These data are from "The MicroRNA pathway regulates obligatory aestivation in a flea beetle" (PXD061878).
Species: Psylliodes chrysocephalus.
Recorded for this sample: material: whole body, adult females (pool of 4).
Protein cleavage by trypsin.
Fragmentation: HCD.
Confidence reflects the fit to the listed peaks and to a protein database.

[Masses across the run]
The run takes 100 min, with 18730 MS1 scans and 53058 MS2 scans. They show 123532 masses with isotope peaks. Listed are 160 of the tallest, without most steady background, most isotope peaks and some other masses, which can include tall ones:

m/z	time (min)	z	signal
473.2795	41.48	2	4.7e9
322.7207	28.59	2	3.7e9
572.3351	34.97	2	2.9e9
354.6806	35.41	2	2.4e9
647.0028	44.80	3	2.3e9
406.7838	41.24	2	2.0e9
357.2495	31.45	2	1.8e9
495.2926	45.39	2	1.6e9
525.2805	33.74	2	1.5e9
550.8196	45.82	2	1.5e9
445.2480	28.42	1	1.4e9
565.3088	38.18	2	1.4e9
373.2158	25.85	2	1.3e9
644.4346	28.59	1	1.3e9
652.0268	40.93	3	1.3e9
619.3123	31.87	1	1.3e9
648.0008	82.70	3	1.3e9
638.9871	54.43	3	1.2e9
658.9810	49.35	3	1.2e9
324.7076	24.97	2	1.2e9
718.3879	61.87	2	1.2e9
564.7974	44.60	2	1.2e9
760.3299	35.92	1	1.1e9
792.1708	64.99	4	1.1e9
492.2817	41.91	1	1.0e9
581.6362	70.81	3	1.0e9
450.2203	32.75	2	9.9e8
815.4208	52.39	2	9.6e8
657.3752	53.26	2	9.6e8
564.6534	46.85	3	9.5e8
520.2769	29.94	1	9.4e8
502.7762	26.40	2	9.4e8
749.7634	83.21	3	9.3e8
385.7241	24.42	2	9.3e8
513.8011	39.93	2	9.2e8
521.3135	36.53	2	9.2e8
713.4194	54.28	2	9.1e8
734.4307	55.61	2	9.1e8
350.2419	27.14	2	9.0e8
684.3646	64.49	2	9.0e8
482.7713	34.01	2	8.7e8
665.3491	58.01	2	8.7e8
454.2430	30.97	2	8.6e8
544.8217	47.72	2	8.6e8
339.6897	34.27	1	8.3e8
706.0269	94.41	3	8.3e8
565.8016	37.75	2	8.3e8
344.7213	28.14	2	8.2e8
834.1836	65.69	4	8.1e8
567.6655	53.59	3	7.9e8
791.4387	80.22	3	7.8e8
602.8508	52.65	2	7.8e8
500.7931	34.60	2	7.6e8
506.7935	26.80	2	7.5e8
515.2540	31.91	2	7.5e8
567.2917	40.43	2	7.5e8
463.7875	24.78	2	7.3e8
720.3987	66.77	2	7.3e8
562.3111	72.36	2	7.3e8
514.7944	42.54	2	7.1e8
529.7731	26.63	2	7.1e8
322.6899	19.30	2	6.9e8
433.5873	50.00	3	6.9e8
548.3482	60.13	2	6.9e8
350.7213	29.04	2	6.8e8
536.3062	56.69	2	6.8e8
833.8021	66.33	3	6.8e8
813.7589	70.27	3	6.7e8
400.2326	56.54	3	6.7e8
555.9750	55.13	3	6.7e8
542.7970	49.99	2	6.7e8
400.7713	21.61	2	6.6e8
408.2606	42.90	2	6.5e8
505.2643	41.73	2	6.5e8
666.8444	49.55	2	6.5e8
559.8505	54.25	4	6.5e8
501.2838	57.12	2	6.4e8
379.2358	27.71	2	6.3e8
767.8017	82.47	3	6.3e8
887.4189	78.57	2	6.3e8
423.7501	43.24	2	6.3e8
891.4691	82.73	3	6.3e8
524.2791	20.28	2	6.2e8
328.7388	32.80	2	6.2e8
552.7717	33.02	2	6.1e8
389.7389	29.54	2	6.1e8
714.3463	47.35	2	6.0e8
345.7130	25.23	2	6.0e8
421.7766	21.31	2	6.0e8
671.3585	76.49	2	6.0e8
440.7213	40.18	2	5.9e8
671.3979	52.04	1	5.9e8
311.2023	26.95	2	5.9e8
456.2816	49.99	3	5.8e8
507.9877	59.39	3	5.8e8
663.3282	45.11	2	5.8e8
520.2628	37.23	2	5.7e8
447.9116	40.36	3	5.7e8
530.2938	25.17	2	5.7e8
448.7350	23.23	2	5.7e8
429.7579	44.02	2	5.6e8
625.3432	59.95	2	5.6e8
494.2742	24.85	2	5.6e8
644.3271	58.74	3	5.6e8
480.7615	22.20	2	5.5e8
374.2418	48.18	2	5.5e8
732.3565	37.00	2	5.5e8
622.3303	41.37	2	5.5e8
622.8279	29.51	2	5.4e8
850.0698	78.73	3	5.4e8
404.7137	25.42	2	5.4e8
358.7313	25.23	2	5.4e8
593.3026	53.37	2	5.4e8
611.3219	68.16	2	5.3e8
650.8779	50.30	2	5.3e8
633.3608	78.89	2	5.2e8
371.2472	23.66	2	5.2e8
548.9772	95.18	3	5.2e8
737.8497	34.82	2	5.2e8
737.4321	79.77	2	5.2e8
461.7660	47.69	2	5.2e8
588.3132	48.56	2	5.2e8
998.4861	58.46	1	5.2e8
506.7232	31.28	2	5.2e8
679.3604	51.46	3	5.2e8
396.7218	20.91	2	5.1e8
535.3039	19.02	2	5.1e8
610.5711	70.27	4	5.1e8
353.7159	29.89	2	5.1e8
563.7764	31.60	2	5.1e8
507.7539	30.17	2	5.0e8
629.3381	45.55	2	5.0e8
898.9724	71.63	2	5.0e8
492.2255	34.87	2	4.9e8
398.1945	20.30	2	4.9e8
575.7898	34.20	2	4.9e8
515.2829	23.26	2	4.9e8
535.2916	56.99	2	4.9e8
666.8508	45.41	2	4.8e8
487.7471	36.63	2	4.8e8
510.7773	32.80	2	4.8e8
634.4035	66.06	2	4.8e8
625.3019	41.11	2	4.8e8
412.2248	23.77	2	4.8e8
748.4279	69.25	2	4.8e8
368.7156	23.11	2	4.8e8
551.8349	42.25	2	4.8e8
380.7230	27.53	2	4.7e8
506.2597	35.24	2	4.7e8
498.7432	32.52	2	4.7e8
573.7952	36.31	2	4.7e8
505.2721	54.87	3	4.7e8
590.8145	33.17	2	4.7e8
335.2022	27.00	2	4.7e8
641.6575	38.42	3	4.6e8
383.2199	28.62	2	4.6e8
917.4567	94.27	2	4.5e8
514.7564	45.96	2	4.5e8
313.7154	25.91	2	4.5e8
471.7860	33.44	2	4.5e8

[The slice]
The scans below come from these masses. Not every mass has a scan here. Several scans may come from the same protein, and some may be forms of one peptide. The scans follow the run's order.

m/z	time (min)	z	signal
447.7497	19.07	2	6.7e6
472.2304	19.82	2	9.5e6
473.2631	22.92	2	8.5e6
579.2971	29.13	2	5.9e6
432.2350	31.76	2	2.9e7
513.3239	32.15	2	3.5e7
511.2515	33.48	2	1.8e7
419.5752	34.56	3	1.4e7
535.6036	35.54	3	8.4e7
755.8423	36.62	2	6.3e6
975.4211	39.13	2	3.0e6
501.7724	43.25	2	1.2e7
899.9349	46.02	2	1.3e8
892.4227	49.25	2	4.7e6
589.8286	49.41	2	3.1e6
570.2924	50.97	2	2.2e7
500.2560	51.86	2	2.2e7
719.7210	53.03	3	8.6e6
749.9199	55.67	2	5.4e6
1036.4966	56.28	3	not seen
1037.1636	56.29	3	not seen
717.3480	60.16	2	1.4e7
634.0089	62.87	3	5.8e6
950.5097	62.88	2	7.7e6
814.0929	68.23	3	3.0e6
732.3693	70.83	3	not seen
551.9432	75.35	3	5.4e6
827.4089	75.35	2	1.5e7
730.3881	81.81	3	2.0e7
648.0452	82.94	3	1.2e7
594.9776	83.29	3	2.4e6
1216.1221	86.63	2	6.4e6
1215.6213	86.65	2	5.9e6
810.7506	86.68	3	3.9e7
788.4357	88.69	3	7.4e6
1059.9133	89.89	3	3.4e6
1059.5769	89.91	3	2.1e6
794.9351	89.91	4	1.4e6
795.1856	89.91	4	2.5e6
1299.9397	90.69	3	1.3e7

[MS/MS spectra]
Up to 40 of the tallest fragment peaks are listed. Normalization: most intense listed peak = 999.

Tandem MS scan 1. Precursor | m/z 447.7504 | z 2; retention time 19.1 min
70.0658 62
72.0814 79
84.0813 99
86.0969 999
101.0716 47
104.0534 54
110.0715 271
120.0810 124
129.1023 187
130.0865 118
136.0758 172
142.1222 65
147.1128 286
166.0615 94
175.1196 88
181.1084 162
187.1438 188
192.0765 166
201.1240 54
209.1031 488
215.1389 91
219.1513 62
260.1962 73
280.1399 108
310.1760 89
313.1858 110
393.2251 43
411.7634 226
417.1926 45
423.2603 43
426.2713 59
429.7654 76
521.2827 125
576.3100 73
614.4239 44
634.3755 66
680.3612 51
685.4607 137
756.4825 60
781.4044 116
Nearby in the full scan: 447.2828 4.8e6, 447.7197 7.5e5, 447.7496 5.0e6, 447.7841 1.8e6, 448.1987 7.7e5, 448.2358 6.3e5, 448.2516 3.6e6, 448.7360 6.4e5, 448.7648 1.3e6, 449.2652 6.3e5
Ranked matches:
* LTQEIYK (prob. 98%)
Marked peaks: 86.0969 = Imm-L/I; 147.1128 = y1; 187.1438 = a2; 129.1023 = y1-H2O; 136.0758 = Imm-Y; 130.0865 = y1-NH3; 781.4044 = y6; 84.0813 = Imm-K-NH3; 215.1389 = b2; 310.1760 = y2; 680.3612 = y5; 101.0716 = Imm-Q; 423.2603 = y3

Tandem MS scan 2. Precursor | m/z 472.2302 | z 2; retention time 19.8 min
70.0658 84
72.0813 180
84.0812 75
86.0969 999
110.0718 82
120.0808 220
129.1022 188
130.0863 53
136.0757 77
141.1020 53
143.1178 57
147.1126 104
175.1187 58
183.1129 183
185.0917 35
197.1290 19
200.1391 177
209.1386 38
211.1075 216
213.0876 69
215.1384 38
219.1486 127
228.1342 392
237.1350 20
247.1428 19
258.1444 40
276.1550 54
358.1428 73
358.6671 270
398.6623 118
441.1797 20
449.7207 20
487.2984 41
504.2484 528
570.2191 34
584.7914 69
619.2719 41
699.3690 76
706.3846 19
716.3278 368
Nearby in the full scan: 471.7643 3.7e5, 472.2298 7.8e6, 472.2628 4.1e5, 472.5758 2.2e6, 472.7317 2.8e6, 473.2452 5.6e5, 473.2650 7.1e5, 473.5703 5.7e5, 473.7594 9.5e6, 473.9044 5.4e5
Ranked matches:
* INPDPMEK (prob. 98%)
Marked peaks: 86.0969 = Imm-L/I; 504.2484 = y4; 228.1342 = b2; 716.3278 = y6; 358.6671 = y6++; 211.1075 = b2-NH3; 129.1022 = y1-H2O; 200.1391 = a2; 147.1126 = y1; 70.0658 = Imm-P; 84.0812 = Imm-K-NH3; 358.1428 = internal PME; 213.0876 = internal PD; 276.1550 = y2; 130.0863 = y1-NH3; 619.2719 = y5; 258.1444 = y2-H2O; 185.0917 = internal PD-CO; 570.2191 = internal PDPME; 441.1797 = internal PDPM

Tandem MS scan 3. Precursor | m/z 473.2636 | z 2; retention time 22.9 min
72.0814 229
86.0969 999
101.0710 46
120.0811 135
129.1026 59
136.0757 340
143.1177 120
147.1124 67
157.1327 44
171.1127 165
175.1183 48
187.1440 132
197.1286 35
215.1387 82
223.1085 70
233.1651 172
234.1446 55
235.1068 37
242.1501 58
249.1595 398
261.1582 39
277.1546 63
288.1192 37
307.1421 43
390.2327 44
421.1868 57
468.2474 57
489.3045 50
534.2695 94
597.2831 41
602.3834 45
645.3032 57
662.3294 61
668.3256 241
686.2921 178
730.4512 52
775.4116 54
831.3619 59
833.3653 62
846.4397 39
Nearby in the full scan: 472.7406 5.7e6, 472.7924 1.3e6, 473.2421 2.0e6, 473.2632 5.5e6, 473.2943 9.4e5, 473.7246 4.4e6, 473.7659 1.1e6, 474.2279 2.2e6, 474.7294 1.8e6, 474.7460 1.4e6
Ranked matches:
* VAIQLNC[Carbamidomethyl]K (prob. 99%)
Marked peaks: 86.0969 = Imm-L/I; 72.0814 = Imm-V; 171.1127 = b2; 143.1177 = a2; 534.2695 = y4; 147.1124 = y1; 662.3294 = y5; 129.1026 = y1-H2O; 242.1501 = internal IQ; 645.3032 = y5-NH3; 421.1868 = y3; 775.4116 = y6; 101.0710 = Imm-Q; 307.1421 = y2; 846.4397 = y7

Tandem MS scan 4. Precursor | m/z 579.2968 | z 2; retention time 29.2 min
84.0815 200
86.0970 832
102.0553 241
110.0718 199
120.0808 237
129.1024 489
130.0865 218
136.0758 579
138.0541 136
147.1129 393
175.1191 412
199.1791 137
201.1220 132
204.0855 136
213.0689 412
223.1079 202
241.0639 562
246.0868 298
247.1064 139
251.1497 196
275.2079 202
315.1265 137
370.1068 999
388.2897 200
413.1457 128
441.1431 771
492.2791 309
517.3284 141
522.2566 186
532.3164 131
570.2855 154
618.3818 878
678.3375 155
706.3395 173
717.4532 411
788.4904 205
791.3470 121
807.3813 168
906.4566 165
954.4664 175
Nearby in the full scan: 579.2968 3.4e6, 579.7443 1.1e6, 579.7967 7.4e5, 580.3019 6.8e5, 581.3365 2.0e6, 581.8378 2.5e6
Ranked matches:
* C[Pyro-carbamidomethyl]PEAVTELKK (prob. 75%)
* anything else (prob. 25%)
Marked peaks: 370.1068 = b3; 618.3818 = y5; 86.0970 = Imm-L/I; 441.1431 = b4; 241.0639 = b2; 129.1024 = y1-H2O; 213.0689 = a2; 717.4532 = y6; 147.1129 = y1; 102.0553 = Imm-E; 130.0865 = y1-NH3; 788.4904 = y7; 275.2079 = y2; 84.0815 = Imm-K-NH3; 388.2897 = y3; 201.1220 = internal VT; 413.1457 = a4

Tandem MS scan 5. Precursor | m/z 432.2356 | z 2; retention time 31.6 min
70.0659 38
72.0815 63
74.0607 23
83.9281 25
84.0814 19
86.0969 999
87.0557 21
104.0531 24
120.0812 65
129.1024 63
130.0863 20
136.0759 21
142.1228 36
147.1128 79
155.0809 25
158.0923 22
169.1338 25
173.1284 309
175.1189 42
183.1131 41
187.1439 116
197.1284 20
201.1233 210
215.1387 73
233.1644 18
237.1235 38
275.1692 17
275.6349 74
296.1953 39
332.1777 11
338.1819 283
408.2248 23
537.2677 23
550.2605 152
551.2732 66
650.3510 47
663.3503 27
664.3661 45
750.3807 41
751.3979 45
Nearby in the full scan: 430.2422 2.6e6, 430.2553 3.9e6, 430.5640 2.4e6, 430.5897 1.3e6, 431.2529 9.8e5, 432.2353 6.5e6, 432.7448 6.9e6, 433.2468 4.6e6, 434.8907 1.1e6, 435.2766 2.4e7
Ranked matches:
* ISIPDYR (prob. 98%)
Marked peaks: 86.0969 = Imm-L/I; 173.1284 = a2; 338.1819 = y2; 201.1233 = b2; 550.2605 = y4; 275.6349 = y4++; 175.1189 = y1; 750.3807 = y6; 183.1131 = b2-H2O; 296.1953 = b3-H2O; 70.0659 = Imm-P; 663.3503 = y5; 158.0923 = y1-NH3; 136.0759 = Imm-Y; 332.1777 = y5++

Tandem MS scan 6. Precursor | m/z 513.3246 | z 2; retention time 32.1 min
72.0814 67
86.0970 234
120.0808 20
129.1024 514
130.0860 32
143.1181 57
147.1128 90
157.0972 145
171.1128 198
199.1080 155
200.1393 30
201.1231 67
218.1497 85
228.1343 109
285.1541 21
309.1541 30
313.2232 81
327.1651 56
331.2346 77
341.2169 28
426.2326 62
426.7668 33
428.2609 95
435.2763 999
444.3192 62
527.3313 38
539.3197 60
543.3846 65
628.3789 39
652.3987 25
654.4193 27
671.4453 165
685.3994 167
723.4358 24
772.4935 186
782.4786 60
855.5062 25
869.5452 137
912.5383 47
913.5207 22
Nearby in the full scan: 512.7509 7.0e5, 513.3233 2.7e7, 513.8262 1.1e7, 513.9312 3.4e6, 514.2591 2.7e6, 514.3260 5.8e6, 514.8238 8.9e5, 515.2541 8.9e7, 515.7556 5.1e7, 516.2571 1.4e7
Ranked matches:
* GVPTQVILAK (prob. 90%)
Marked peaks: 435.2763 = y8++; 129.1024 = a2; 86.0970 = Imm-L/I; 171.1128 = internal PT-CO; 772.4935 = y7; 671.4453 = y6; 199.1080 = internal PT; 157.0972 = b2; 869.5452 = y8; 228.1343 = internal QV; 147.1128 = y1; 218.1497 = y2; 313.2232 = y3-H2O; 331.2346 = y3; 72.0814 = Imm-V; 201.1231 = y2-NH3; 543.3846 = y5; 426.2326 = internal VPTQ; 444.3192 = y4; 539.3197 = internal PTQVI; 327.1651 = internal PTQ; 426.7668 = y8-NH3++; 130.0860 = y1-NH3; 200.1393 = y2-H2O; 309.1541 = internal PTQ-H2O; 341.2169 = internal QVI; 654.4193 = y6-NH3; 652.3987 = internal PTQVIL

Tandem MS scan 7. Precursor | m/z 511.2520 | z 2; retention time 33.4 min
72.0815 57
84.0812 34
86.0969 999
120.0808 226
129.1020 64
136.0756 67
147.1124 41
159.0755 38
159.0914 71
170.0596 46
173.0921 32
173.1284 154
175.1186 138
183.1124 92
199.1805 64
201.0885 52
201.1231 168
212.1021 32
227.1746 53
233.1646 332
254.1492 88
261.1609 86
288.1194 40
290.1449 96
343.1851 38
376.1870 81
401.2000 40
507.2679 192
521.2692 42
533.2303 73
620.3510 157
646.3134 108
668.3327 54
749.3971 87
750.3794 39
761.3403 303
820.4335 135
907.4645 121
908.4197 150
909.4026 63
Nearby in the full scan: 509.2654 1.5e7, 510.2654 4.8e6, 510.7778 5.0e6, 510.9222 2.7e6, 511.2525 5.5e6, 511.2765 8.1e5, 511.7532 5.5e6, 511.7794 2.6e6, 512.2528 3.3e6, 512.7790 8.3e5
Ranked matches:
* IFDIQDDR (prob. 99%)
Marked peaks: 86.0969 = Imm-L/I; 233.1646 = a2; 761.3403 = y6; 120.0808 = Imm-F; 175.1186 = y1; 646.3134 = y5; 290.1449 = y2; 261.1609 = b2; 376.1870 = b3; 533.2303 = y4
Likely interfering peptide: LSAELGQFR, charge 2, m/z 510.78; its peaks: 201.1231 = b2; 401.2000 = b4; 507.2679 = y4; 620.3510 = y5; 749.3971 = y6; 820.4335 = y7; 907.4645 = y8

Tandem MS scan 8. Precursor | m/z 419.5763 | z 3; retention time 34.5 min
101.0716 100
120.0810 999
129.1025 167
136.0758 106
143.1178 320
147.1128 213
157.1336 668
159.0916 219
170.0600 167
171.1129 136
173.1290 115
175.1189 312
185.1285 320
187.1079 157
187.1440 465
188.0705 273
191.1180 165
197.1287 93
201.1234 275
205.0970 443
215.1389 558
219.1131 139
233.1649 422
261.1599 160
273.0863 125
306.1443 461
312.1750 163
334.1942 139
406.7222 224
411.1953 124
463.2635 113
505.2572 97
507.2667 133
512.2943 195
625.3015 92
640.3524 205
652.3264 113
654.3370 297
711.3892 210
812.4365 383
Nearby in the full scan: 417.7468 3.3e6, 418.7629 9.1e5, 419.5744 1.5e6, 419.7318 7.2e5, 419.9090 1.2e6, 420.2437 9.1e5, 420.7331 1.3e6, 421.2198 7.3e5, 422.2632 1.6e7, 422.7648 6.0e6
Ranked matches:
* LAFLTAQSLHR (prob. 99%)
Marked peaks: 120.0810 = Imm-F; 157.1336 = a2; 812.4365 = y7; 185.1285 = b2; 175.1189 = y1; 406.7222 = y7++; 711.3892 = y6; 640.3524 = y5; 512.2943 = y4; 312.1750 = y2; 463.2635 = y8++; 101.0716 = Imm-Q

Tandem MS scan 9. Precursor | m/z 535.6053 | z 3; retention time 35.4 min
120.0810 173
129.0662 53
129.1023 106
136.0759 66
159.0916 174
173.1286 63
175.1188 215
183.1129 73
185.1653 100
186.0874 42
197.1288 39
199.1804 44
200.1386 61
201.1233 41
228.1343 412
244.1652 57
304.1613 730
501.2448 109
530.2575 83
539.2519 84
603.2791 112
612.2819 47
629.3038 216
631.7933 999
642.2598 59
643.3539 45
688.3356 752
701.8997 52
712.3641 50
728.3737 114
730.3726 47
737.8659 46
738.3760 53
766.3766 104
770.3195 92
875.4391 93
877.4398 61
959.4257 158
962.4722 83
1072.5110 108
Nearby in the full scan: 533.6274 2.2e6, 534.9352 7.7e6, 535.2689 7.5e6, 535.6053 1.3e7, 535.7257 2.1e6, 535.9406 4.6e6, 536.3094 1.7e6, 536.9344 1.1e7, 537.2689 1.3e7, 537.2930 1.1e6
Ranked matches:
* KDGTQISFVQYYR (prob. 99%)
Marked peaks: 629.3038 = y4; 175.1188 = y1; 120.0810 = Imm-F; 728.3737 = y5; 501.2448 = y3; 875.4391 = y6; 530.2575 = b5; 962.4722 = y7; 136.0759 = Imm-Y; 877.4398 = b8; 712.3641 = b7-H2O; 612.2819 = y4-NH3; 730.3726 = b7

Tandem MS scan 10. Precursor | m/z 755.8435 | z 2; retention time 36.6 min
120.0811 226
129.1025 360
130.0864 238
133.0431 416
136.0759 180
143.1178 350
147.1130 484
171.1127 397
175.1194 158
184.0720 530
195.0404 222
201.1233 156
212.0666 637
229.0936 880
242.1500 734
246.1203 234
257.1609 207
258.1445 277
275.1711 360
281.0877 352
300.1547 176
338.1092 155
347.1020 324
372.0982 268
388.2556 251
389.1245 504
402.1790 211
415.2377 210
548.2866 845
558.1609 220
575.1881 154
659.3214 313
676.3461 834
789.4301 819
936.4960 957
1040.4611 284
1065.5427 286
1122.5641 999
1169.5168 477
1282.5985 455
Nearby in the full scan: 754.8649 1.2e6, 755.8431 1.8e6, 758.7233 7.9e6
Ranked matches:
* NNC[Carbamidomethyl]GEFLQC[Carbamidomethyl]LQK (prob. 99%)
Marked peaks: 1122.5641 = y9; 936.4960 = y7; 229.0936 = b2; 548.2866 = y4; 676.3461 = y5; 789.4301 = y6; 242.1500 = internal LQ; 212.0666 = b2-NH3; 389.1245 = b3; 147.1130 = y1; 1282.5985 = y10; 133.0431 = Imm-C(cam); 275.1711 = y2; 129.1025 = y1-H2O; 347.1020 = internal C[Carbamidomethyl]GE; 659.3214 = y5-NH3; 1065.5427 = y8; 258.1445 = y2-NH3; 372.0982 = b3-NH3; 388.2556 = y3; 130.0864 = y1-NH3; 120.0811 = Imm-F; 558.1609 = b5-NH3; 402.1790 = internal LQC[Carbamidomethyl]; 257.1609 = y2-H2O; 575.1881 = b5

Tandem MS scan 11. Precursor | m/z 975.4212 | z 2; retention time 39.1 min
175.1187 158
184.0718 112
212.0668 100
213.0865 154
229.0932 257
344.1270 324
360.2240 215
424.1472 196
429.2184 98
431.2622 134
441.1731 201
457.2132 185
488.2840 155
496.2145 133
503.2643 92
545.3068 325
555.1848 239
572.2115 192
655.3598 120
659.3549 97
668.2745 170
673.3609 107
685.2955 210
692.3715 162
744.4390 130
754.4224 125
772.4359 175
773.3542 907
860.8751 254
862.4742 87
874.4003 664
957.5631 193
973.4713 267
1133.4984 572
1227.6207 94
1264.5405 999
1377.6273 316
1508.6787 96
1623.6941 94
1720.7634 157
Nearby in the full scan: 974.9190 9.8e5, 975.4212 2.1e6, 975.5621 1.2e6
Ranked matches:
* NNPDMIMC[Carbamidomethyl]VTPNNSADR isolated at M+1 (prob. 99%)
Marked peaks: 1264.5405 = y11; 773.3542 = y7; 874.4003 = y8; 1133.4984 = y10; 344.1270 = internal PDM; 1377.6273 = y12; 973.4713 = y9; 229.0932 = b2; 860.8751 = y15++; 555.1848 = b5-NH3; 685.2955 = b6; 441.1731 = b4; 424.1472 = b4-NH3; 572.2115 = b5; 457.2132 = internal PDMI; 668.2745 = b6-NH3; 175.1187 = y1; 1720.7634 = y15; 213.0865 = internal PD; 212.0668 = b2-NH3; 1508.6787 = y13; 1623.6941 = y14

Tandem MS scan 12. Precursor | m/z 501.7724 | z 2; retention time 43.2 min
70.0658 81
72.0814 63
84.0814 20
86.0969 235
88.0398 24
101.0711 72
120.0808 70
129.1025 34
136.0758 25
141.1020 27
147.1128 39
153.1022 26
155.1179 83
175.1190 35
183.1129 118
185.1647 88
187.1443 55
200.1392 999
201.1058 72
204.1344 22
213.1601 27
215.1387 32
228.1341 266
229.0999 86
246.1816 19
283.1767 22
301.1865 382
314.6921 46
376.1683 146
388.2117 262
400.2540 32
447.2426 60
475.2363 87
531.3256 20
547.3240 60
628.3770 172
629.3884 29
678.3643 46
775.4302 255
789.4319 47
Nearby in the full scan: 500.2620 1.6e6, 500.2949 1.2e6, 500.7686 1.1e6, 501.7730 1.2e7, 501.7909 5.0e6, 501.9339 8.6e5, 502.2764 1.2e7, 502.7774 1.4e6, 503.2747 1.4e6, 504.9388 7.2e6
Ranked matches:
* NLPMFVPGK (prob. 90%)
Marked peaks: 200.1392 = a2; 301.1865 = y3; 228.1341 = b2; 388.2117 = y7++; 86.0969 = Imm-L/I; 376.1683 = internal PMF; 475.2363 = internal PMFV; 229.0999 = internal PM; 70.0658 = Imm-P; 201.1058 = internal PM-CO; 120.0808 = Imm-F; 72.0814 = Imm-V; 547.3240 = y5; 678.3643 = y6; 147.1128 = y1; 129.1025 = y1-H2O; 400.2540 = y4; 204.1344 = y2; 283.1767 = y3-H2O; 84.0814 = Imm-K-NH3

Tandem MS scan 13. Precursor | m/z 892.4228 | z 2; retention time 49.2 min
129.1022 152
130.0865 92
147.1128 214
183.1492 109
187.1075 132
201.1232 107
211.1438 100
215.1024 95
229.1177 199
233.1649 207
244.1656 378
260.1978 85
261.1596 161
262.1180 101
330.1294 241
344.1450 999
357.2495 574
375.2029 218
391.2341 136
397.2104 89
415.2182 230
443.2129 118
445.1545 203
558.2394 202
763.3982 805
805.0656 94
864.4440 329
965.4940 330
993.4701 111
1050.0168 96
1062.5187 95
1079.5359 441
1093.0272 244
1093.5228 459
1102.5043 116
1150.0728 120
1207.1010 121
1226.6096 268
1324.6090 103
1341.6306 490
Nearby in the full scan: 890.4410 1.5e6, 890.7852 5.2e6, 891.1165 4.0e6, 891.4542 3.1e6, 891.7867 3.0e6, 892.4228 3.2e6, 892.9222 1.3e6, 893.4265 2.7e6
Ranked matches:
* IDDVDFNTTPSSTFPK (prob. 99%)
Marked peaks: 344.1450 = b3; 763.3982 = y7; 1341.6306 = y12; 1079.5359 = y10; 244.1656 = y2; 965.4940 = y9; 864.4440 = y8; 1226.6096 = y11; 330.1294 = internal DDV; 415.2182 = a4; 147.1128 = y1; 445.1545 = internal DDVD; 558.2394 = b5; 229.1177 = b2; 129.1022 = y1-H2O; 391.2341 = y3; 187.1075 = internal DV-CO; 443.2129 = b4; 201.1232 = a2; 1324.6090 = y12-NH3; 262.1180 = internal FN; 1062.5187 = y10-NH3; 215.1024 = internal DV; 130.0865 = y1-NH3

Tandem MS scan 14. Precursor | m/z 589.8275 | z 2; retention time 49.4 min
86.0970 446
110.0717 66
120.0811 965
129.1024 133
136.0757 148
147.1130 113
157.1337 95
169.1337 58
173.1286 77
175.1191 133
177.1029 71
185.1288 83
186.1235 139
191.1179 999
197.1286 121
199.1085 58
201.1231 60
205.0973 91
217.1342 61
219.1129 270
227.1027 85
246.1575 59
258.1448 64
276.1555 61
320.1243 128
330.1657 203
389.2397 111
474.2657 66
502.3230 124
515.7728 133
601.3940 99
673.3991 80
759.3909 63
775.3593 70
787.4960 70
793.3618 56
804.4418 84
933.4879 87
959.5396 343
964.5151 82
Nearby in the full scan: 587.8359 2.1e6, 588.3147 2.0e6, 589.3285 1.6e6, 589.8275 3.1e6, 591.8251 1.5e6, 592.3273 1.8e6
Ranked matches:
* AFGDSVVLLEK isolated at M+1 (prob. 99%)
Marked peaks: 191.1179 = a2; 120.0811 = Imm-F; 86.0970 = Imm-L/I; 959.5396 = y9; 219.1129 = b2; 129.1024 = y1-H2O; 320.1243 = internal FGD; 502.3230 = y4; 147.1130 = y1; 389.2397 = y3; 601.3940 = y5; 205.0973 = internal FG; 177.1029 = internal FG-CO; 787.4960 = y7; 258.1448 = y2-H2O; 276.1555 = y2

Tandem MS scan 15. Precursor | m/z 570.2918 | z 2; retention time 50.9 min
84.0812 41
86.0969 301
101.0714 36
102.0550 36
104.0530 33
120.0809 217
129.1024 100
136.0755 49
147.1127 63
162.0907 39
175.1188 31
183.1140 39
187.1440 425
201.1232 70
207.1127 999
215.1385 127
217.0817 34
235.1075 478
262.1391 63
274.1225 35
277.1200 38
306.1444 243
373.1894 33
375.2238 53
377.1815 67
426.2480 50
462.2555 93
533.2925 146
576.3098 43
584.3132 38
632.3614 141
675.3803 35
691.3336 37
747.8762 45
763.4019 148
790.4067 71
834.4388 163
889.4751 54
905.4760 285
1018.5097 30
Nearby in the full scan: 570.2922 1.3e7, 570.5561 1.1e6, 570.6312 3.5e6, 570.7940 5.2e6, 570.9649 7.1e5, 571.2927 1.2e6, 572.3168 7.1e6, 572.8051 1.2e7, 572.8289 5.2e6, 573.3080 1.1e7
Ranked matches:
* SFAAMVASLDK (prob. 99%)
Marked peaks: 207.1127 = a2; 235.1075 = b2; 86.0969 = Imm-L/I; 905.4760 = y9; 306.1444 = b3; 120.0809 = Imm-F; 834.4388 = y8; 763.4019 = y7; 533.2925 = y5; 632.3614 = y6; 129.1024 = y1-H2O; 462.2555 = y4; 201.1232 = internal SL; 377.1815 = b4; 262.1391 = y2; 147.1127 = y1; 375.2238 = y3; 84.0812 = Imm-K-NH3; 183.1140 = internal SL-H2O; 274.1225 = internal AAM; 104.0530 = Imm-M; 373.1894 = internal AAMV

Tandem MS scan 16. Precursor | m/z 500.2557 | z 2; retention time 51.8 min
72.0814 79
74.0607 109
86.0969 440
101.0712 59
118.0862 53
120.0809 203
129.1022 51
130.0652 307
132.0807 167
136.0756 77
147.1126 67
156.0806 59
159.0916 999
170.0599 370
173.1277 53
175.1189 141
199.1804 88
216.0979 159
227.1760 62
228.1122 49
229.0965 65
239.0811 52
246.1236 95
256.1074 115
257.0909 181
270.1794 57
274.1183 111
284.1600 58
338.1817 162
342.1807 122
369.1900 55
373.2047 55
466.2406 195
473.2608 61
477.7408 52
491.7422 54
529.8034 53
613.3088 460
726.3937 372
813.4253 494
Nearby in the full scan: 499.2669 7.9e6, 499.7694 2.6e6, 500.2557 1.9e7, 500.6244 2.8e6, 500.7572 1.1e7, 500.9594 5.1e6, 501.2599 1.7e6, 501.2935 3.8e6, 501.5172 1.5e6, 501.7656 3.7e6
Ranked matches:
* WSLFQYR (prob. 99%)
Marked peaks: 159.0916 = Imm-W; 813.4253 = y6; 613.3088 = y4; 86.0969 = Imm-L/I; 726.3937 = y5; 120.0809 = Imm-F; 466.2406 = y3; 338.1817 = y2; 175.1189 = y1; 256.1074 = b2-H2O; 274.1183 = b2; 246.1236 = a2; 136.0756 = Imm-Y; 101.0712 = Imm-Q; 369.1900 = b3-H2O; 491.7422 = prec-NH3++

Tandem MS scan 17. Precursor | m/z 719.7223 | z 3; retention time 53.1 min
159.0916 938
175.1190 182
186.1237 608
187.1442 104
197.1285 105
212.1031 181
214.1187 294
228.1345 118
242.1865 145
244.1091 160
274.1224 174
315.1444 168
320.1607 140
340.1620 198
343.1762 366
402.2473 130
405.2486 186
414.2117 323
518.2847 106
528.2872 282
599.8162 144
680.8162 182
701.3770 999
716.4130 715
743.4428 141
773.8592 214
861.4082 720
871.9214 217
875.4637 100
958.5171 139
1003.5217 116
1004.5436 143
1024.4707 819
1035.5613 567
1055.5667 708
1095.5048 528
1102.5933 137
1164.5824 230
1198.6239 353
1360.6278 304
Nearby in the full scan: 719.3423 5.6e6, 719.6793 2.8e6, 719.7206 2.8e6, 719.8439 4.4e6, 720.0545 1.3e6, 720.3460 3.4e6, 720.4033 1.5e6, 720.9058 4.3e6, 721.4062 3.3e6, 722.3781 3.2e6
Ranked matches:
* EKYNINIQVPNQPMLISR (prob. 90%)
Marked peaks: 716.4130 = y6; 1055.5667 = y9; 528.2872 = y9++; 175.1190 = y1; 958.5171 = y8; 1102.5933 = b9; 1003.5217 = b8; 875.4637 = b7
Likely interfering peptide: VGWAYC[Carbamidomethyl]PANLMR, charge 2, m/z 719.34; its peaks: 343.1762 = b3; 414.2117 = b4; 701.3770 = y6; 861.4082 = y7; 1024.4707 = y8; 1095.5048 = y9

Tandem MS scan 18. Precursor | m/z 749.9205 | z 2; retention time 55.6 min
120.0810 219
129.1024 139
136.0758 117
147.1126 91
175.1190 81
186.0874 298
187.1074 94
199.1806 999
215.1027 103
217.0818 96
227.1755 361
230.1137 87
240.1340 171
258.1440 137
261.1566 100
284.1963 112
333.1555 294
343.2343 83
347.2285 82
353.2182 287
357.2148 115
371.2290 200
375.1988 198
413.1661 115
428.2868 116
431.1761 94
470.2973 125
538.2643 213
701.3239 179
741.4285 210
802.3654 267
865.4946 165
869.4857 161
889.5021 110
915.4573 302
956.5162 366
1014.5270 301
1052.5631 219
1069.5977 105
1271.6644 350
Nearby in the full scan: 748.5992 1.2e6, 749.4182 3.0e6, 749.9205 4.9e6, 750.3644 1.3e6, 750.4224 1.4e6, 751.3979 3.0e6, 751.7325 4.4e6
Ranked matches:
* IIGSIVLTYYNNK isolated at M+1 (prob. 99%)
Marked peaks: 199.1806 = a2; 227.1755 = b2; 1271.6644 = y11; 915.4573 = y7; 1014.5270 = y8; 353.2182 = b4-H2O; 802.3654 = y6; 538.2643 = y4; 371.2290 = b4; 375.1988 = y3; 701.3239 = y5; 240.1340 = internal IGS-H2O; 129.1024 = y1-H2O; 258.1440 = internal IGS; 136.0758 = Imm-Y; 357.2148 = internal GSIV; 284.1963 = b3; 261.1566 = y2; 147.1126 = y1; 343.2343 = a4

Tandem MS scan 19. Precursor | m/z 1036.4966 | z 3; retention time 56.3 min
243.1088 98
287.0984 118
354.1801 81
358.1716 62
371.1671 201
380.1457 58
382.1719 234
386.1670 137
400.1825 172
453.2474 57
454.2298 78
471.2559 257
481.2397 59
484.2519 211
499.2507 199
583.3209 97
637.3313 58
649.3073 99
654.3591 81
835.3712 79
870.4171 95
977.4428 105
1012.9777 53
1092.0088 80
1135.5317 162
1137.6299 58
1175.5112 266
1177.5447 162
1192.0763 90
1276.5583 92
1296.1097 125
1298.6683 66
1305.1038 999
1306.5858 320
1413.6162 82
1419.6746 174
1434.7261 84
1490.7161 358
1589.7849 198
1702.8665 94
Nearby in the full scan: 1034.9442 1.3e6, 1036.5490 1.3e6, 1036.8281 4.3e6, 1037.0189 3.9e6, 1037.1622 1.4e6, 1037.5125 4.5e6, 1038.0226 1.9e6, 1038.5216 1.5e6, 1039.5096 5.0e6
Ranked matches:
* LGGGDVPELSSAAELGGAIHTPAGDADNQTMR (prob. 90%)
Marked peaks: 1305.1038 = y26++; 1175.5112 = y11; 471.2559 = a6; 382.1719 = b5-H2O; 499.2507 = b6; 400.1825 = b5; 1135.5317 = y23++; 1296.1097 = y26-H2O++; 287.0984 = internal GGGD; 649.3073 = y5; 243.1088 = internal NQ; 1276.5583 = y12; 1192.0763 = y24++; 1413.6162 = y13; 1092.0088 = y22++; 835.3712 = y7; 481.2397 = b6-H2O; 1012.9777 = y20++

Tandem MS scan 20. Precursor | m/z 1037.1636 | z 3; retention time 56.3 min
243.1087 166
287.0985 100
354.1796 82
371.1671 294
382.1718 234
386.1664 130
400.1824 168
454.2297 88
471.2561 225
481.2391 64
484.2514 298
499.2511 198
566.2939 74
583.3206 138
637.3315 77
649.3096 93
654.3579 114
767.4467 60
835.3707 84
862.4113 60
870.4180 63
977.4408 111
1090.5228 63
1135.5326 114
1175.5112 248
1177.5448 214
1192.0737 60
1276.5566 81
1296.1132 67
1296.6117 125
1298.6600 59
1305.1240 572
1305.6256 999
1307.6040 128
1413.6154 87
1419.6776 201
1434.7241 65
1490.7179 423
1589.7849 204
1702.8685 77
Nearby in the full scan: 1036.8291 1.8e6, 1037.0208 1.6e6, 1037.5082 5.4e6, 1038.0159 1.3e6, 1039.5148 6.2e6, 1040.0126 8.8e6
Ranked matches:
* LGGGDVPELSSAAELGGAIHTPAGDADNQTMR isolated at M+2 (prob. 90%)
Marked peaks: 1305.6256 = y26++ isotope; 1305.1240 = y26++; 1175.5112 = y11; 382.1718 = b5-H2O; 471.2561 = a6; 499.2511 = b6; 400.1824 = b5; 1296.6117 = y26-NH3++; 1135.5326 = y23++; 287.0985 = internal GGGD; 649.3096 = y5; 1413.6154 = y13; 835.3707 = y7; 1276.5566 = y12; 1296.1132 = y26-H2O++; 481.2391 = b6-H2O; 1192.0737 = y24++

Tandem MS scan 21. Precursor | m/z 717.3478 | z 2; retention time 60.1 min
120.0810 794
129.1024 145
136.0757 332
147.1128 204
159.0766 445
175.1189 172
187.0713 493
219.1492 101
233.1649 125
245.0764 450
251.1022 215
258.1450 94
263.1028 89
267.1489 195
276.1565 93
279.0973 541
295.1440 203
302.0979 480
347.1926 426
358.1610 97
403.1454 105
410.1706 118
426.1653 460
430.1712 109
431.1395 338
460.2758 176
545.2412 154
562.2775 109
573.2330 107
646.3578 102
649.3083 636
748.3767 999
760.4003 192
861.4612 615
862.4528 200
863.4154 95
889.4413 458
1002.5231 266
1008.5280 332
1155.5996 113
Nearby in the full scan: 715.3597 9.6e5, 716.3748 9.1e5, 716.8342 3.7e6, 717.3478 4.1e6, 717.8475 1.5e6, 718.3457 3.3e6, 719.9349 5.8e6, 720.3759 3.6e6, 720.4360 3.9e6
Ranked matches:
* YDFFIVSQC[Carbamidomethyl]VR (prob. 99%)
Marked peaks: 748.3767 = y6; 120.0810 = Imm-F; 649.3083 = y5; 861.4612 = y7; 279.0973 = b2; 426.1653 = b3; 1008.5280 = y8; 136.0757 = Imm-Y; 251.1022 = a2; 295.1440 = internal FF; 267.1489 = internal FF-CO; 175.1189 = y1; 545.2412 = a4; 410.1706 = internal DFF; 1155.5996 = y9; 562.2775 = y4; 573.2330 = b4; 263.1028 = internal DF
Likely interfering peptide: DADEIENWIAEK, charge 2, m/z 716.84; its peaks: 147.1128 = y1; 187.0713 = b2; 276.1565 = y2; 302.0979 = b3; 347.1926 = y3; 431.1395 = b4; 460.2758 = y4; 646.3578 = y5; 760.4003 = y6; 889.4413 = y7; 1002.5231 = y8

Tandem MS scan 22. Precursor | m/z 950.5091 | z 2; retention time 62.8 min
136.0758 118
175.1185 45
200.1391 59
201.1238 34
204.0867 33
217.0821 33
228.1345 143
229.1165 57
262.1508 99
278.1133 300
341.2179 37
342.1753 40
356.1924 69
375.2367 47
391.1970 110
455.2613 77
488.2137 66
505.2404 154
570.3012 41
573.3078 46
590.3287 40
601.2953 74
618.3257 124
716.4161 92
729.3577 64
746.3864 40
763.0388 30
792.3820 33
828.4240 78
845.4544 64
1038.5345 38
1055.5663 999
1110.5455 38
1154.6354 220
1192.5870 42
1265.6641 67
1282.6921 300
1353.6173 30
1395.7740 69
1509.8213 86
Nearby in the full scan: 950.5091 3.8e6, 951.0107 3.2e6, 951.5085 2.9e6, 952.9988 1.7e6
Compared with scan 17, the neutral mass is about 257.14 Da lighter. Shared peaks include that scan's y1, y6 and y9. Moved by the same mass: scan 17's b7 to 618.3257 (b5 here), b8 to 746.3864 (b6 here), b9 to 845.4544 (b7 here).
Ranked matches:
* YNINIQVPNQPMLISR (prob. 99%)
Marked peaks: 1055.5663 = y9; 1282.6921 = y11; 278.1133 = b2; 1154.6354 = y10; 505.2404 = b4; 228.1345 = internal NI; 618.3257 = b5; 136.0758 = Imm-Y; 391.1970 = b3; 262.1508 = y2; 716.4161 = y6; 1509.8213 = y13; 828.4240 = b7-NH3; 455.2613 = internal NINI; 601.2953 = b5-NH3; 356.1924 = internal NIQ; 1395.7740 = y12; 1265.6641 = y11-NH3; 488.2137 = b4-NH3; 845.4544 = b7; 729.3577 = b6-NH3; 200.1391 = internal NI-CO; 375.2367 = y3; 175.1185 = y1; 746.3864 = b6; 590.3287 = a5; 342.1753 = internal NIN; 1038.5345 = b9-H2O; 341.2179 = internal INI; 201.1238 = internal IS

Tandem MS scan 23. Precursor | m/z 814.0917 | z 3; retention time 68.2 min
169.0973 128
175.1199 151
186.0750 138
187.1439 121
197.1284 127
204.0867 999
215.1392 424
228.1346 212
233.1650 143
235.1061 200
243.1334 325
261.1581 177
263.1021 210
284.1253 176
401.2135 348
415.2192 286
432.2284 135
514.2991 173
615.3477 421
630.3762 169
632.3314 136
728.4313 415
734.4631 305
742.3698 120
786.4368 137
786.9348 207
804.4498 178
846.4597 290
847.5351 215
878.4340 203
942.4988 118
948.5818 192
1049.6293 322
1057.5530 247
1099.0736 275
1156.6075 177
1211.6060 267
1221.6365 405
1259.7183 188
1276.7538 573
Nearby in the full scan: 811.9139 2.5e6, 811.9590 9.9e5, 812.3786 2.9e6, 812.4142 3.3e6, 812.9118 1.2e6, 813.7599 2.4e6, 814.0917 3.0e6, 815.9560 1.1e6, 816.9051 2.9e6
Ranked matches:
* IFTSNGNPPPGTVVDDVITLPER isolated at M+2 (prob. 80%)
* IFTSN[Deamidated]GNPPPGTVVDDVITLPER isolated at M+1 (prob. 5%)
The extra dalton could be deamidation or an isotope peak.
Marked peaks under the best match: 615.3477 = y5; 728.4313 = y6; 401.2135 = y3; 415.2192 = internal TVVD; 1057.5530 = y9; 804.4498 = y15++; 261.1581 = b2; 1156.6075 = y10; 514.2991 = y4; 175.1199 = y1; 233.1650 = a2

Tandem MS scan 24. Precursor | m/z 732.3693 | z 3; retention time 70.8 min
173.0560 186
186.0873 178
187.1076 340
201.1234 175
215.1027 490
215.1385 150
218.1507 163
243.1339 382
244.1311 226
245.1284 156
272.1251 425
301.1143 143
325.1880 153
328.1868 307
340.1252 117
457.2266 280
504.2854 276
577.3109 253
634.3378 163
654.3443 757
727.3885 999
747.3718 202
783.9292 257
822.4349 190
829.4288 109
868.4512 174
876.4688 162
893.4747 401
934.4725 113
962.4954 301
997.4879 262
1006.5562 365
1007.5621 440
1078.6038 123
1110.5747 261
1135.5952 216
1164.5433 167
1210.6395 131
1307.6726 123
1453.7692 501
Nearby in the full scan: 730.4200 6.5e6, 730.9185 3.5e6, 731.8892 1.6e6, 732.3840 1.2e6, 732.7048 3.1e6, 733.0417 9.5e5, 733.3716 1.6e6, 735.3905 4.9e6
Ranked matches:
* DGVGDGQLPFVIEHEVENIK (prob. 90%)
Marked peaks: 727.3885 = y12++; 1453.7692 = y12; 272.1251 = b3; 962.4954 = y17++; 997.4879 = y8; 1110.5747 = y9; 783.9292 = y13++; 244.1311 = a3; 173.0560 = b2; 868.4512 = y7; 876.4688 = y15++; 301.1143 = internal DGQ

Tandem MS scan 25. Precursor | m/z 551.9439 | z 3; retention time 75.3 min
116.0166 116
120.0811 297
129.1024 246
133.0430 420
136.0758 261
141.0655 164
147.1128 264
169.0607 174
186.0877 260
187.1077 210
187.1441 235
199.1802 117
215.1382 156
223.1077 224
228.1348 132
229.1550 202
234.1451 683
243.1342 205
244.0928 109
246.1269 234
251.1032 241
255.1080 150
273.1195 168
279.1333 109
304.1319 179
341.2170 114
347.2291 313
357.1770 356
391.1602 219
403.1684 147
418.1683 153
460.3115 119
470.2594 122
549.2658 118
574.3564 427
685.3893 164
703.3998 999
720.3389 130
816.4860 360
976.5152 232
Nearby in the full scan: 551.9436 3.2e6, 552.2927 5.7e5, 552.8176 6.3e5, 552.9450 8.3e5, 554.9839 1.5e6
Ranked matches:
* ANSYLEC[Carbamidomethyl]IENLISK (prob. 99%)
Marked peaks: 703.3998 = y6; 234.1451 = y2; 574.3564 = y5; 133.0430 = Imm-C(cam); 816.4860 = y7; 357.1770 = internal IEN; 347.2291 = y3; 147.1128 = y1; 136.0758 = Imm-Y; 186.0877 = b2; 129.1024 = y1-H2O; 251.1032 = internal SY; 976.5152 = y8; 223.1077 = internal SY-CO; 243.1342 = internal LE; 169.0607 = b2-NH3; 273.1195 = b3; 685.3893 = y6-H2O; 215.1382 = internal LE-CO; 418.1683 = b4-H2O; 255.1080 = b3-H2O; 228.1348 = internal NL; 470.2594 = internal IENL; 460.3115 = y4; 549.2658 = b5; 341.2170 = internal NLI; 244.0928 = internal EN

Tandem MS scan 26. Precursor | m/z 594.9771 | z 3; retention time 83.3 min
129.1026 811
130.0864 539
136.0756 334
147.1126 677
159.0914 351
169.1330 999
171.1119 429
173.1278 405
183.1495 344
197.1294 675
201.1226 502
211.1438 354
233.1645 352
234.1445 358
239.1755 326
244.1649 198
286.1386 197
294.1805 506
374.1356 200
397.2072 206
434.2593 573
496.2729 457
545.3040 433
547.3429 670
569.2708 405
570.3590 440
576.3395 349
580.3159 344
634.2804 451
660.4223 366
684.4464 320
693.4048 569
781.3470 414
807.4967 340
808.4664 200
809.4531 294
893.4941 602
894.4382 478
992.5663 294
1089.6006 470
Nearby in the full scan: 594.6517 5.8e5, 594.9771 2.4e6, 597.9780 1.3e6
Ranked matches:
* LGGNPFMEEFLISLSK isolated at M+1 (prob. 90%)
Marked peaks: 129.1026 = y1-H2O; 147.1126 = y1; 547.3429 = y5; 434.2593 = y4; 130.0864 = y1-NH3; 171.1119 = b2; 569.2708 = b6-NH3; 660.4223 = y6; 234.1445 = y2; 807.4967 = y7

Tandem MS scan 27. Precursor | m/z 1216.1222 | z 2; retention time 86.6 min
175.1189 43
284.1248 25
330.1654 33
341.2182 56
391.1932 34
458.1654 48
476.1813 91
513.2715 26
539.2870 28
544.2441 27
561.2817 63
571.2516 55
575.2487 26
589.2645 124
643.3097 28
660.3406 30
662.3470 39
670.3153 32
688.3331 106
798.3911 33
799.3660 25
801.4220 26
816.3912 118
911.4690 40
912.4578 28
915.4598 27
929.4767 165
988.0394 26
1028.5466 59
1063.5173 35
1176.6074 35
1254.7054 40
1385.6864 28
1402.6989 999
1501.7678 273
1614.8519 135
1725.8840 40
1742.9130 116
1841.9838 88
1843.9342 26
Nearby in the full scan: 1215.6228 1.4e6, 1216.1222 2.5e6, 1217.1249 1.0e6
Ranked matches:
* AGMSEIVQLVPELC[Carbamidomethyl]QLTGLTDR isolated at M+1 (prob. 99%)
Marked peaks: 1402.6989 = y12; 1501.7678 = y13; 929.4767 = b9; 1614.8519 = y14; 589.2645 = b6; 816.3912 = b8; 1742.9130 = y15; 688.3331 = b7; 476.1813 = b5; 1841.9838 = y16; 1028.5466 = b10; 341.2182 = internal IVQ; 571.2516 = b6-H2O; 458.1654 = b5-H2O; 175.1189 = y1; 911.4690 = b9-H2O; 1725.8840 = y15-NH3; 662.3470 = y6; 1176.6074 = y10; 1063.5173 = y9; 391.1932 = y3; 330.1654 = internal SEI; 660.3406 = a7; 912.4578 = b9-NH3; 799.3660 = b8-NH3

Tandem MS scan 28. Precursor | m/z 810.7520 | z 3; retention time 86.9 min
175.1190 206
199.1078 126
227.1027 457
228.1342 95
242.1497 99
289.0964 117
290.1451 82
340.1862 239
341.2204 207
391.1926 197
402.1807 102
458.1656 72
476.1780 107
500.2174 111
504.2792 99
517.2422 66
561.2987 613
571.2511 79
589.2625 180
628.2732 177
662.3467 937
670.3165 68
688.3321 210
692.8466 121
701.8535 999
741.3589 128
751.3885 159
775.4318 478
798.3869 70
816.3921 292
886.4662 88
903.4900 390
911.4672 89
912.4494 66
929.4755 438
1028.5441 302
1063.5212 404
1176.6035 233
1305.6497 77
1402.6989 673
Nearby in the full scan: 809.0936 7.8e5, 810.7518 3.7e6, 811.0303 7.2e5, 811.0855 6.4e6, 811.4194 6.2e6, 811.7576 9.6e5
Ranked matches:
* AGMSEIVQLVPELC[Carbamidomethyl]QLTGLTDR (prob. 99%)
Marked peaks: 701.8535 = y12++; 662.3467 = y6; 1402.6989 = y12; 561.2987 = y5; 775.4318 = y7; 227.1027 = internal PE; 929.4755 = b9; 1063.5212 = y9; 903.4900 = y8; 1028.5441 = b10; 816.3921 = b8; 340.1862 = internal PEL; 1176.6035 = y10; 688.3321 = b7; 341.2204 = internal IVQ; 175.1190 = y1; 391.1926 = y3; 589.2625 = b6; 628.2732 = internal PELC[Carbamidomethyl]Q; 751.3885 = y13++; 741.3589 = internal PELC[Carbamidomethyl]QL; 199.1078 = internal PE-CO; 692.8466 = y12-H2O++; 289.0964 = internal C[Carbamidomethyl]Q; 500.2174 = internal PELC[Carbamidomethyl]; 476.1780 = b5; 402.1807 = internal LC[Carbamidomethyl]Q; 242.1497 = internal QL; 504.2792 = y4; 228.1342 = internal VQ; 911.4672 = b9-H2O; 886.4662 = y8-NH3; 290.1451 = y2; 571.2511 = b6-H2O; 1305.6497 = y11; 458.1656 = b5-H2O; 798.3869 = b8-H2O; 670.3165 = b7-H2O; 912.4494 = b9-NH3

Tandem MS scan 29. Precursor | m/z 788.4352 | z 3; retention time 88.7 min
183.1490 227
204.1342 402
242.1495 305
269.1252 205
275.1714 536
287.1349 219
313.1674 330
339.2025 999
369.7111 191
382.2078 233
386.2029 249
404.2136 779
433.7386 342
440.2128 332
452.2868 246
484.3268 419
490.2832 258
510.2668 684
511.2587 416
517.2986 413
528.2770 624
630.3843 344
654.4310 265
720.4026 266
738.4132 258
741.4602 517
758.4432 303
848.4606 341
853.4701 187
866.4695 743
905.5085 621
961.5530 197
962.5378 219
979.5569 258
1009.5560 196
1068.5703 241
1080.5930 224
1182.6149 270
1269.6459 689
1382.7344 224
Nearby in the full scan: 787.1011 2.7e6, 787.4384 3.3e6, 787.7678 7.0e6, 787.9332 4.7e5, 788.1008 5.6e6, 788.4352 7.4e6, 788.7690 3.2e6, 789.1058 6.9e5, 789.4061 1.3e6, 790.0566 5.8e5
Ranked matches:
* QGTIGAPIQLLSNYFQLIEAGK isolated at M+2 (prob. 99%)
Marked peaks: 339.2025 = internal PIQ; 404.2136 = y4; 866.4695 = b9; 1269.6459 = y11; 510.2668 = b6-H2O; 528.2770 = b6; 905.5085 = y8; 275.1714 = y3; 517.2986 = y5; 204.1342 = y2; 630.3843 = y6; 848.4606 = b9-H2O; 440.2128 = b5-NH3; 242.1495 = internal IQ; 758.4432 = y7; 1182.6149 = y10; 720.4026 = b8-H2O; 979.5569 = b10; 738.4132 = b8; 386.2029 = y4-H2O; 452.2868 = internal PIQL; 1068.5703 = y9; 382.2078 = b4-H2O; 1382.7344 = y12; 962.5378 = b10-NH3; 287.1349 = b3; 269.1252 = b3-H2O; 961.5530 = b10-H2O

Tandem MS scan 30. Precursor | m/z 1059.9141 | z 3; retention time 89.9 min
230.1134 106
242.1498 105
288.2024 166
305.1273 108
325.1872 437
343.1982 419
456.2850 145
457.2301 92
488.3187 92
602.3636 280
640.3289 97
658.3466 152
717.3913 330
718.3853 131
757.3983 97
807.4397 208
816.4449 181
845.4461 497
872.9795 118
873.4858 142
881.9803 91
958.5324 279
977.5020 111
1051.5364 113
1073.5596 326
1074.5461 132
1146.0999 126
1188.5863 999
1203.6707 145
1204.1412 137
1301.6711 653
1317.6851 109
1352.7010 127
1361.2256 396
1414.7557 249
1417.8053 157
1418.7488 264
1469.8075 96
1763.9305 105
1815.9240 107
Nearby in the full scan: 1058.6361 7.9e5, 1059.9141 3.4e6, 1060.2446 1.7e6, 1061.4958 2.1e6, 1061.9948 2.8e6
Ranked matches:
* LTQISDIVQILHNSSLLIDDIQDNSILR isolated at M+1 (prob. 98%)
Marked peaks: 1188.5863 = y10; 1301.6711 = y11; 845.4461 = y7; 325.1872 = b3-H2O; 343.1982 = b3; 1361.2256 = y24++; 717.3913 = y6; 1073.5596 = y9; 602.3636 = y5; 958.5324 = y8; 1414.7557 = y12; 816.4449 = b15-H2O++; 288.2024 = y2; 658.3466 = b6; 456.2850 = b4; 873.4858 = b16-NH3++; 1352.7010 = y24-NH3++; 872.9795 = b16-H2O++; 1815.9240 = y16; 230.1134 = internal TQ; 242.1498 = internal QI; 640.3289 = b6-H2O; 488.3187 = y4; 457.2301 = internal LIDD; 881.9803 = b16++

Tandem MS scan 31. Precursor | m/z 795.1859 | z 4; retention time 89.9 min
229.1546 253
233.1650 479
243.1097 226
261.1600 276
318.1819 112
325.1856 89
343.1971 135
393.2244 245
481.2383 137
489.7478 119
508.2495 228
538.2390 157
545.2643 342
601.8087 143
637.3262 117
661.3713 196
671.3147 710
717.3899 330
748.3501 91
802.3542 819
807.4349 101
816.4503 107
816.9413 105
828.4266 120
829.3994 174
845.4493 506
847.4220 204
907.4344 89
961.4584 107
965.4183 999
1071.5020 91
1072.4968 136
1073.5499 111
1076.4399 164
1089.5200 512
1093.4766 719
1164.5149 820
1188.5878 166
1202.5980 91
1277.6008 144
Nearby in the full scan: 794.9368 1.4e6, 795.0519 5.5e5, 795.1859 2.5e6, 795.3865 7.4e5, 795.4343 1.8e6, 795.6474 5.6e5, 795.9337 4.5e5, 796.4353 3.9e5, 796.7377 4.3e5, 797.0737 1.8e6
Ranked matches:
* LTQISDIVQILHNSSLLIDDIQDNSILR isolated at M+1 (prob. 60%)
* anything else (prob. 40%)
Marked peaks: 845.4493 = y7; 717.3899 = y6; 1188.5878 = y10; 343.1971 = b3; 828.4266 = y7-NH3; 1073.5499 = y9; 816.9413 = b15-NH3++; 325.1856 = b3-H2O

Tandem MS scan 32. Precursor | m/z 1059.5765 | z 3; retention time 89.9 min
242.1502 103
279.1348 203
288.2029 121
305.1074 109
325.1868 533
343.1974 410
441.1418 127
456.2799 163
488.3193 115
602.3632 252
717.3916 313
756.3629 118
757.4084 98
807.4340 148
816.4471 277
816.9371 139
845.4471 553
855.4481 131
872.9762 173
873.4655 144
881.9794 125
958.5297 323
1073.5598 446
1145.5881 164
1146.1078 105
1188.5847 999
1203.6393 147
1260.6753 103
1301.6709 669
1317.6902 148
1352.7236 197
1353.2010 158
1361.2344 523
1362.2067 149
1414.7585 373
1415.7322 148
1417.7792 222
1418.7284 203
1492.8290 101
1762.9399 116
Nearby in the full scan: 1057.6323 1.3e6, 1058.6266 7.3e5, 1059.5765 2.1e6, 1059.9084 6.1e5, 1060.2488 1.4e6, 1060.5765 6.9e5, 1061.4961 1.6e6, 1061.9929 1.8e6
Ranked matches:
* LTQISDIVQILHNSSLLIDDIQDNSILR (prob. 99%)
Marked peaks: 1188.5847 = y10; 1301.6709 = y11; 845.4471 = y7; 325.1868 = b3-H2O; 1361.2344 = y24++; 1073.5598 = y9; 343.1974 = b3; 1414.7585 = y12; 958.5297 = y8; 717.3916 = y6; 816.4471 = b15-H2O++; 602.3632 = y5; 1417.7792 = y25++; 1352.7236 = y24-NH3++; 872.9762 = b16-H2O++; 1145.5881 = y20-NH3++; 456.2799 = b4; 1317.6902 = y23++; 1203.6393 = y21++; 873.4655 = b16-NH3++; 816.9371 = b15-NH3++; 881.9794 = b16++; 288.2029 = y2; 1762.9399 = b16; 488.3193 = y4; 242.1502 = internal QI

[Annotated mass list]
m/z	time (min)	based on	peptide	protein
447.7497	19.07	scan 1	LTQEIYK	Piwi (A0A9P0D8T4)
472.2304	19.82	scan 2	INPDPMEK	Piwi (A0A9P0D8T4)
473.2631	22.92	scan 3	VAIQLNC[Carbamidomethyl]K	Piwi (A0A9P0D8T4)
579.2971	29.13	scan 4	C[Pyro-carbamidomethyl]PEAVTELKK (uncertain)	Piwi (A0A9P0D8T4), if the peptide is right
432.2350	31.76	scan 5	ISIPDYR	Piwi (A0A9P0D8T4)
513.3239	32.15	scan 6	GVPTQVILAK	Piwi (A0A9P0D8T4)
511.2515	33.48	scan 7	IFDIQDDR	Piwi (A0A9P0D8T4)
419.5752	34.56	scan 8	LAFLTAQSLHR	Piwi (A0A9P0D8T4)
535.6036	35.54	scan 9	KDGTQISFVQYYR	Piwi (A0A9P0D8T4)
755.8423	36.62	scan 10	NNC[Carbamidomethyl]GEFLQC[Carbamidomethyl]LQK	Piwi (A0A9P0D8T4)
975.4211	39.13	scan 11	NNPDMIMC[Carbamidomethyl]VTPNNSADR isolated at M+1	Piwi (A0A9P0D8T4)
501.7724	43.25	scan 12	NLPMFVPGK	Piwi (A0A9P0D8T4)
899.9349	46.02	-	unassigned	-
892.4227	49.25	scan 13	IDDVDFNTTPSSTFPK	Piwi (A0A9P0D8T4)
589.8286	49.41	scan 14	AFGDSVVLLEK isolated at M+1	Methylcrotonoyl-CoA carboxylase subunit alpha, mitochondrial (A0A9P0G5B5)
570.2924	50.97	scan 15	SFAAMVASLDK	Piwi (A0A9P0D8T4)
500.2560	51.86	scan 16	WSLFQYR	Piwi (A0A9P0D8T4)
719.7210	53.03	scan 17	EKYNINIQVPNQPMLISR	Piwi (A0A9P0D8T4)
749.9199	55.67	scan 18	IIGSIVLTYYNNK isolated at M+1	Piwi (A0A9P0D8T4)
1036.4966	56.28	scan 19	LGGGDVPELSSAAELGGAIHTPAGDADNQTMR	Piwi (A0A9P0D8T4)
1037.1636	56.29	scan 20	LGGGDVPELSSAAELGGAIHTPAGDADNQTMR isolated at M+2	Piwi (A0A9P0D8T4)
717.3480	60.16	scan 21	YDFFIVSQC[Carbamidomethyl]VR	Piwi (A0A9P0D8T4)
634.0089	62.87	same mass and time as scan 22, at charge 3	YNINIQVPNQPMLISR	Piwi (A0A9P0D8T4)
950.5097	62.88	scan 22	YNINIQVPNQPMLISR	Piwi (A0A9P0D8T4)
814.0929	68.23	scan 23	IFTSNGNPPPGTVVDDVITLPER isolated at M+2 (uncertain)	Piwi (A0A9P0D8T4)
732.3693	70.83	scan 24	DGVGDGQLPFVIEHEVENIK	Piwi (A0A9P0D8T4)
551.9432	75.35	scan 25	ANSYLEC[Carbamidomethyl]IENLISK	Piwi (A0A9P0D8T4)
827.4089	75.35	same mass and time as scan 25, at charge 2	ANSYLEC[Carbamidomethyl]IENLISK	Piwi (A0A9P0D8T4)
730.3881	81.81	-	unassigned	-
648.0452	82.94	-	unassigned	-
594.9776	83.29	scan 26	LGGNPFMEEFLISLSK isolated at M+1	Geranylgeranyl pyrophosphate synthase (A0A9P0CUD1)
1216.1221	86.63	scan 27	AGMSEIVQLVPELC[Carbamidomethyl]QLTGLTDR isolated at M+1	Piwi (A0A9P0D8T4)
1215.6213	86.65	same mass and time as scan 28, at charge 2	AGMSEIVQLVPELC[Carbamidomethyl]QLTGLTDR	Piwi (A0A9P0D8T4)
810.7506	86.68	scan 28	AGMSEIVQLVPELC[Carbamidomethyl]QLTGLTDR	Piwi (A0A9P0D8T4)
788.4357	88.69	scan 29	QGTIGAPIQLLSNYFQLIEAGK isolated at M+2	Piwi (A0A9P0D8T4)
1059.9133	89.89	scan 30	LTQISDIVQILHNSSLLIDDIQDNSILR isolated at M+1	Geranylgeranyl pyrophosphate synthase (A0A9P0CUD1)
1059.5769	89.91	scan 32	LTQISDIVQILHNSSLLIDDIQDNSILR	Geranylgeranyl pyrophosphate synthase (A0A9P0CUD1)
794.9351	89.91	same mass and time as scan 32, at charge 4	LTQISDIVQILHNSSLLIDDIQDNSILR	Geranylgeranyl pyrophosphate synthase (A0A9P0CUD1)
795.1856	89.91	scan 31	LTQISDIVQILHNSSLLIDDIQDNSILR isolated at M+1 (uncertain)	Geranylgeranyl pyrophosphate synthase (A0A9P0CUD1), if the peptide is right
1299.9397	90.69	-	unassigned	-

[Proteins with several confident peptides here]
- Scans 1, 2, 3, 5, 6, 7, 8, 9, 10, 11, 12, 13, 15, 16, 17, 18, 19, 20, 21, 22, 23, 24, 25, 27, 28 and 29: 24 peptides of Piwi (PSYICH_LOCUS14431, A0A9P0D8T4). These scans cover residues 88-119, 148-176, 217-224, 282-288, 342-354, 358-404, 412-433, 522-530, 544-555, 569-607, 620-629, 643-650, 682-692, 741-760, 763-769, 788-821 and 874-884 of its 897 residues. Scan 4 may belong here too.
- Scans 26, 30 and 32: 2 peptides of Geranylgeranyl pyrophosphate synthase (PSYICH_LOCUS6720, A0A9P0CUD1). These scans cover residues 58-85 and 290-305 of its 306 residues. Scan 31 may belong here too.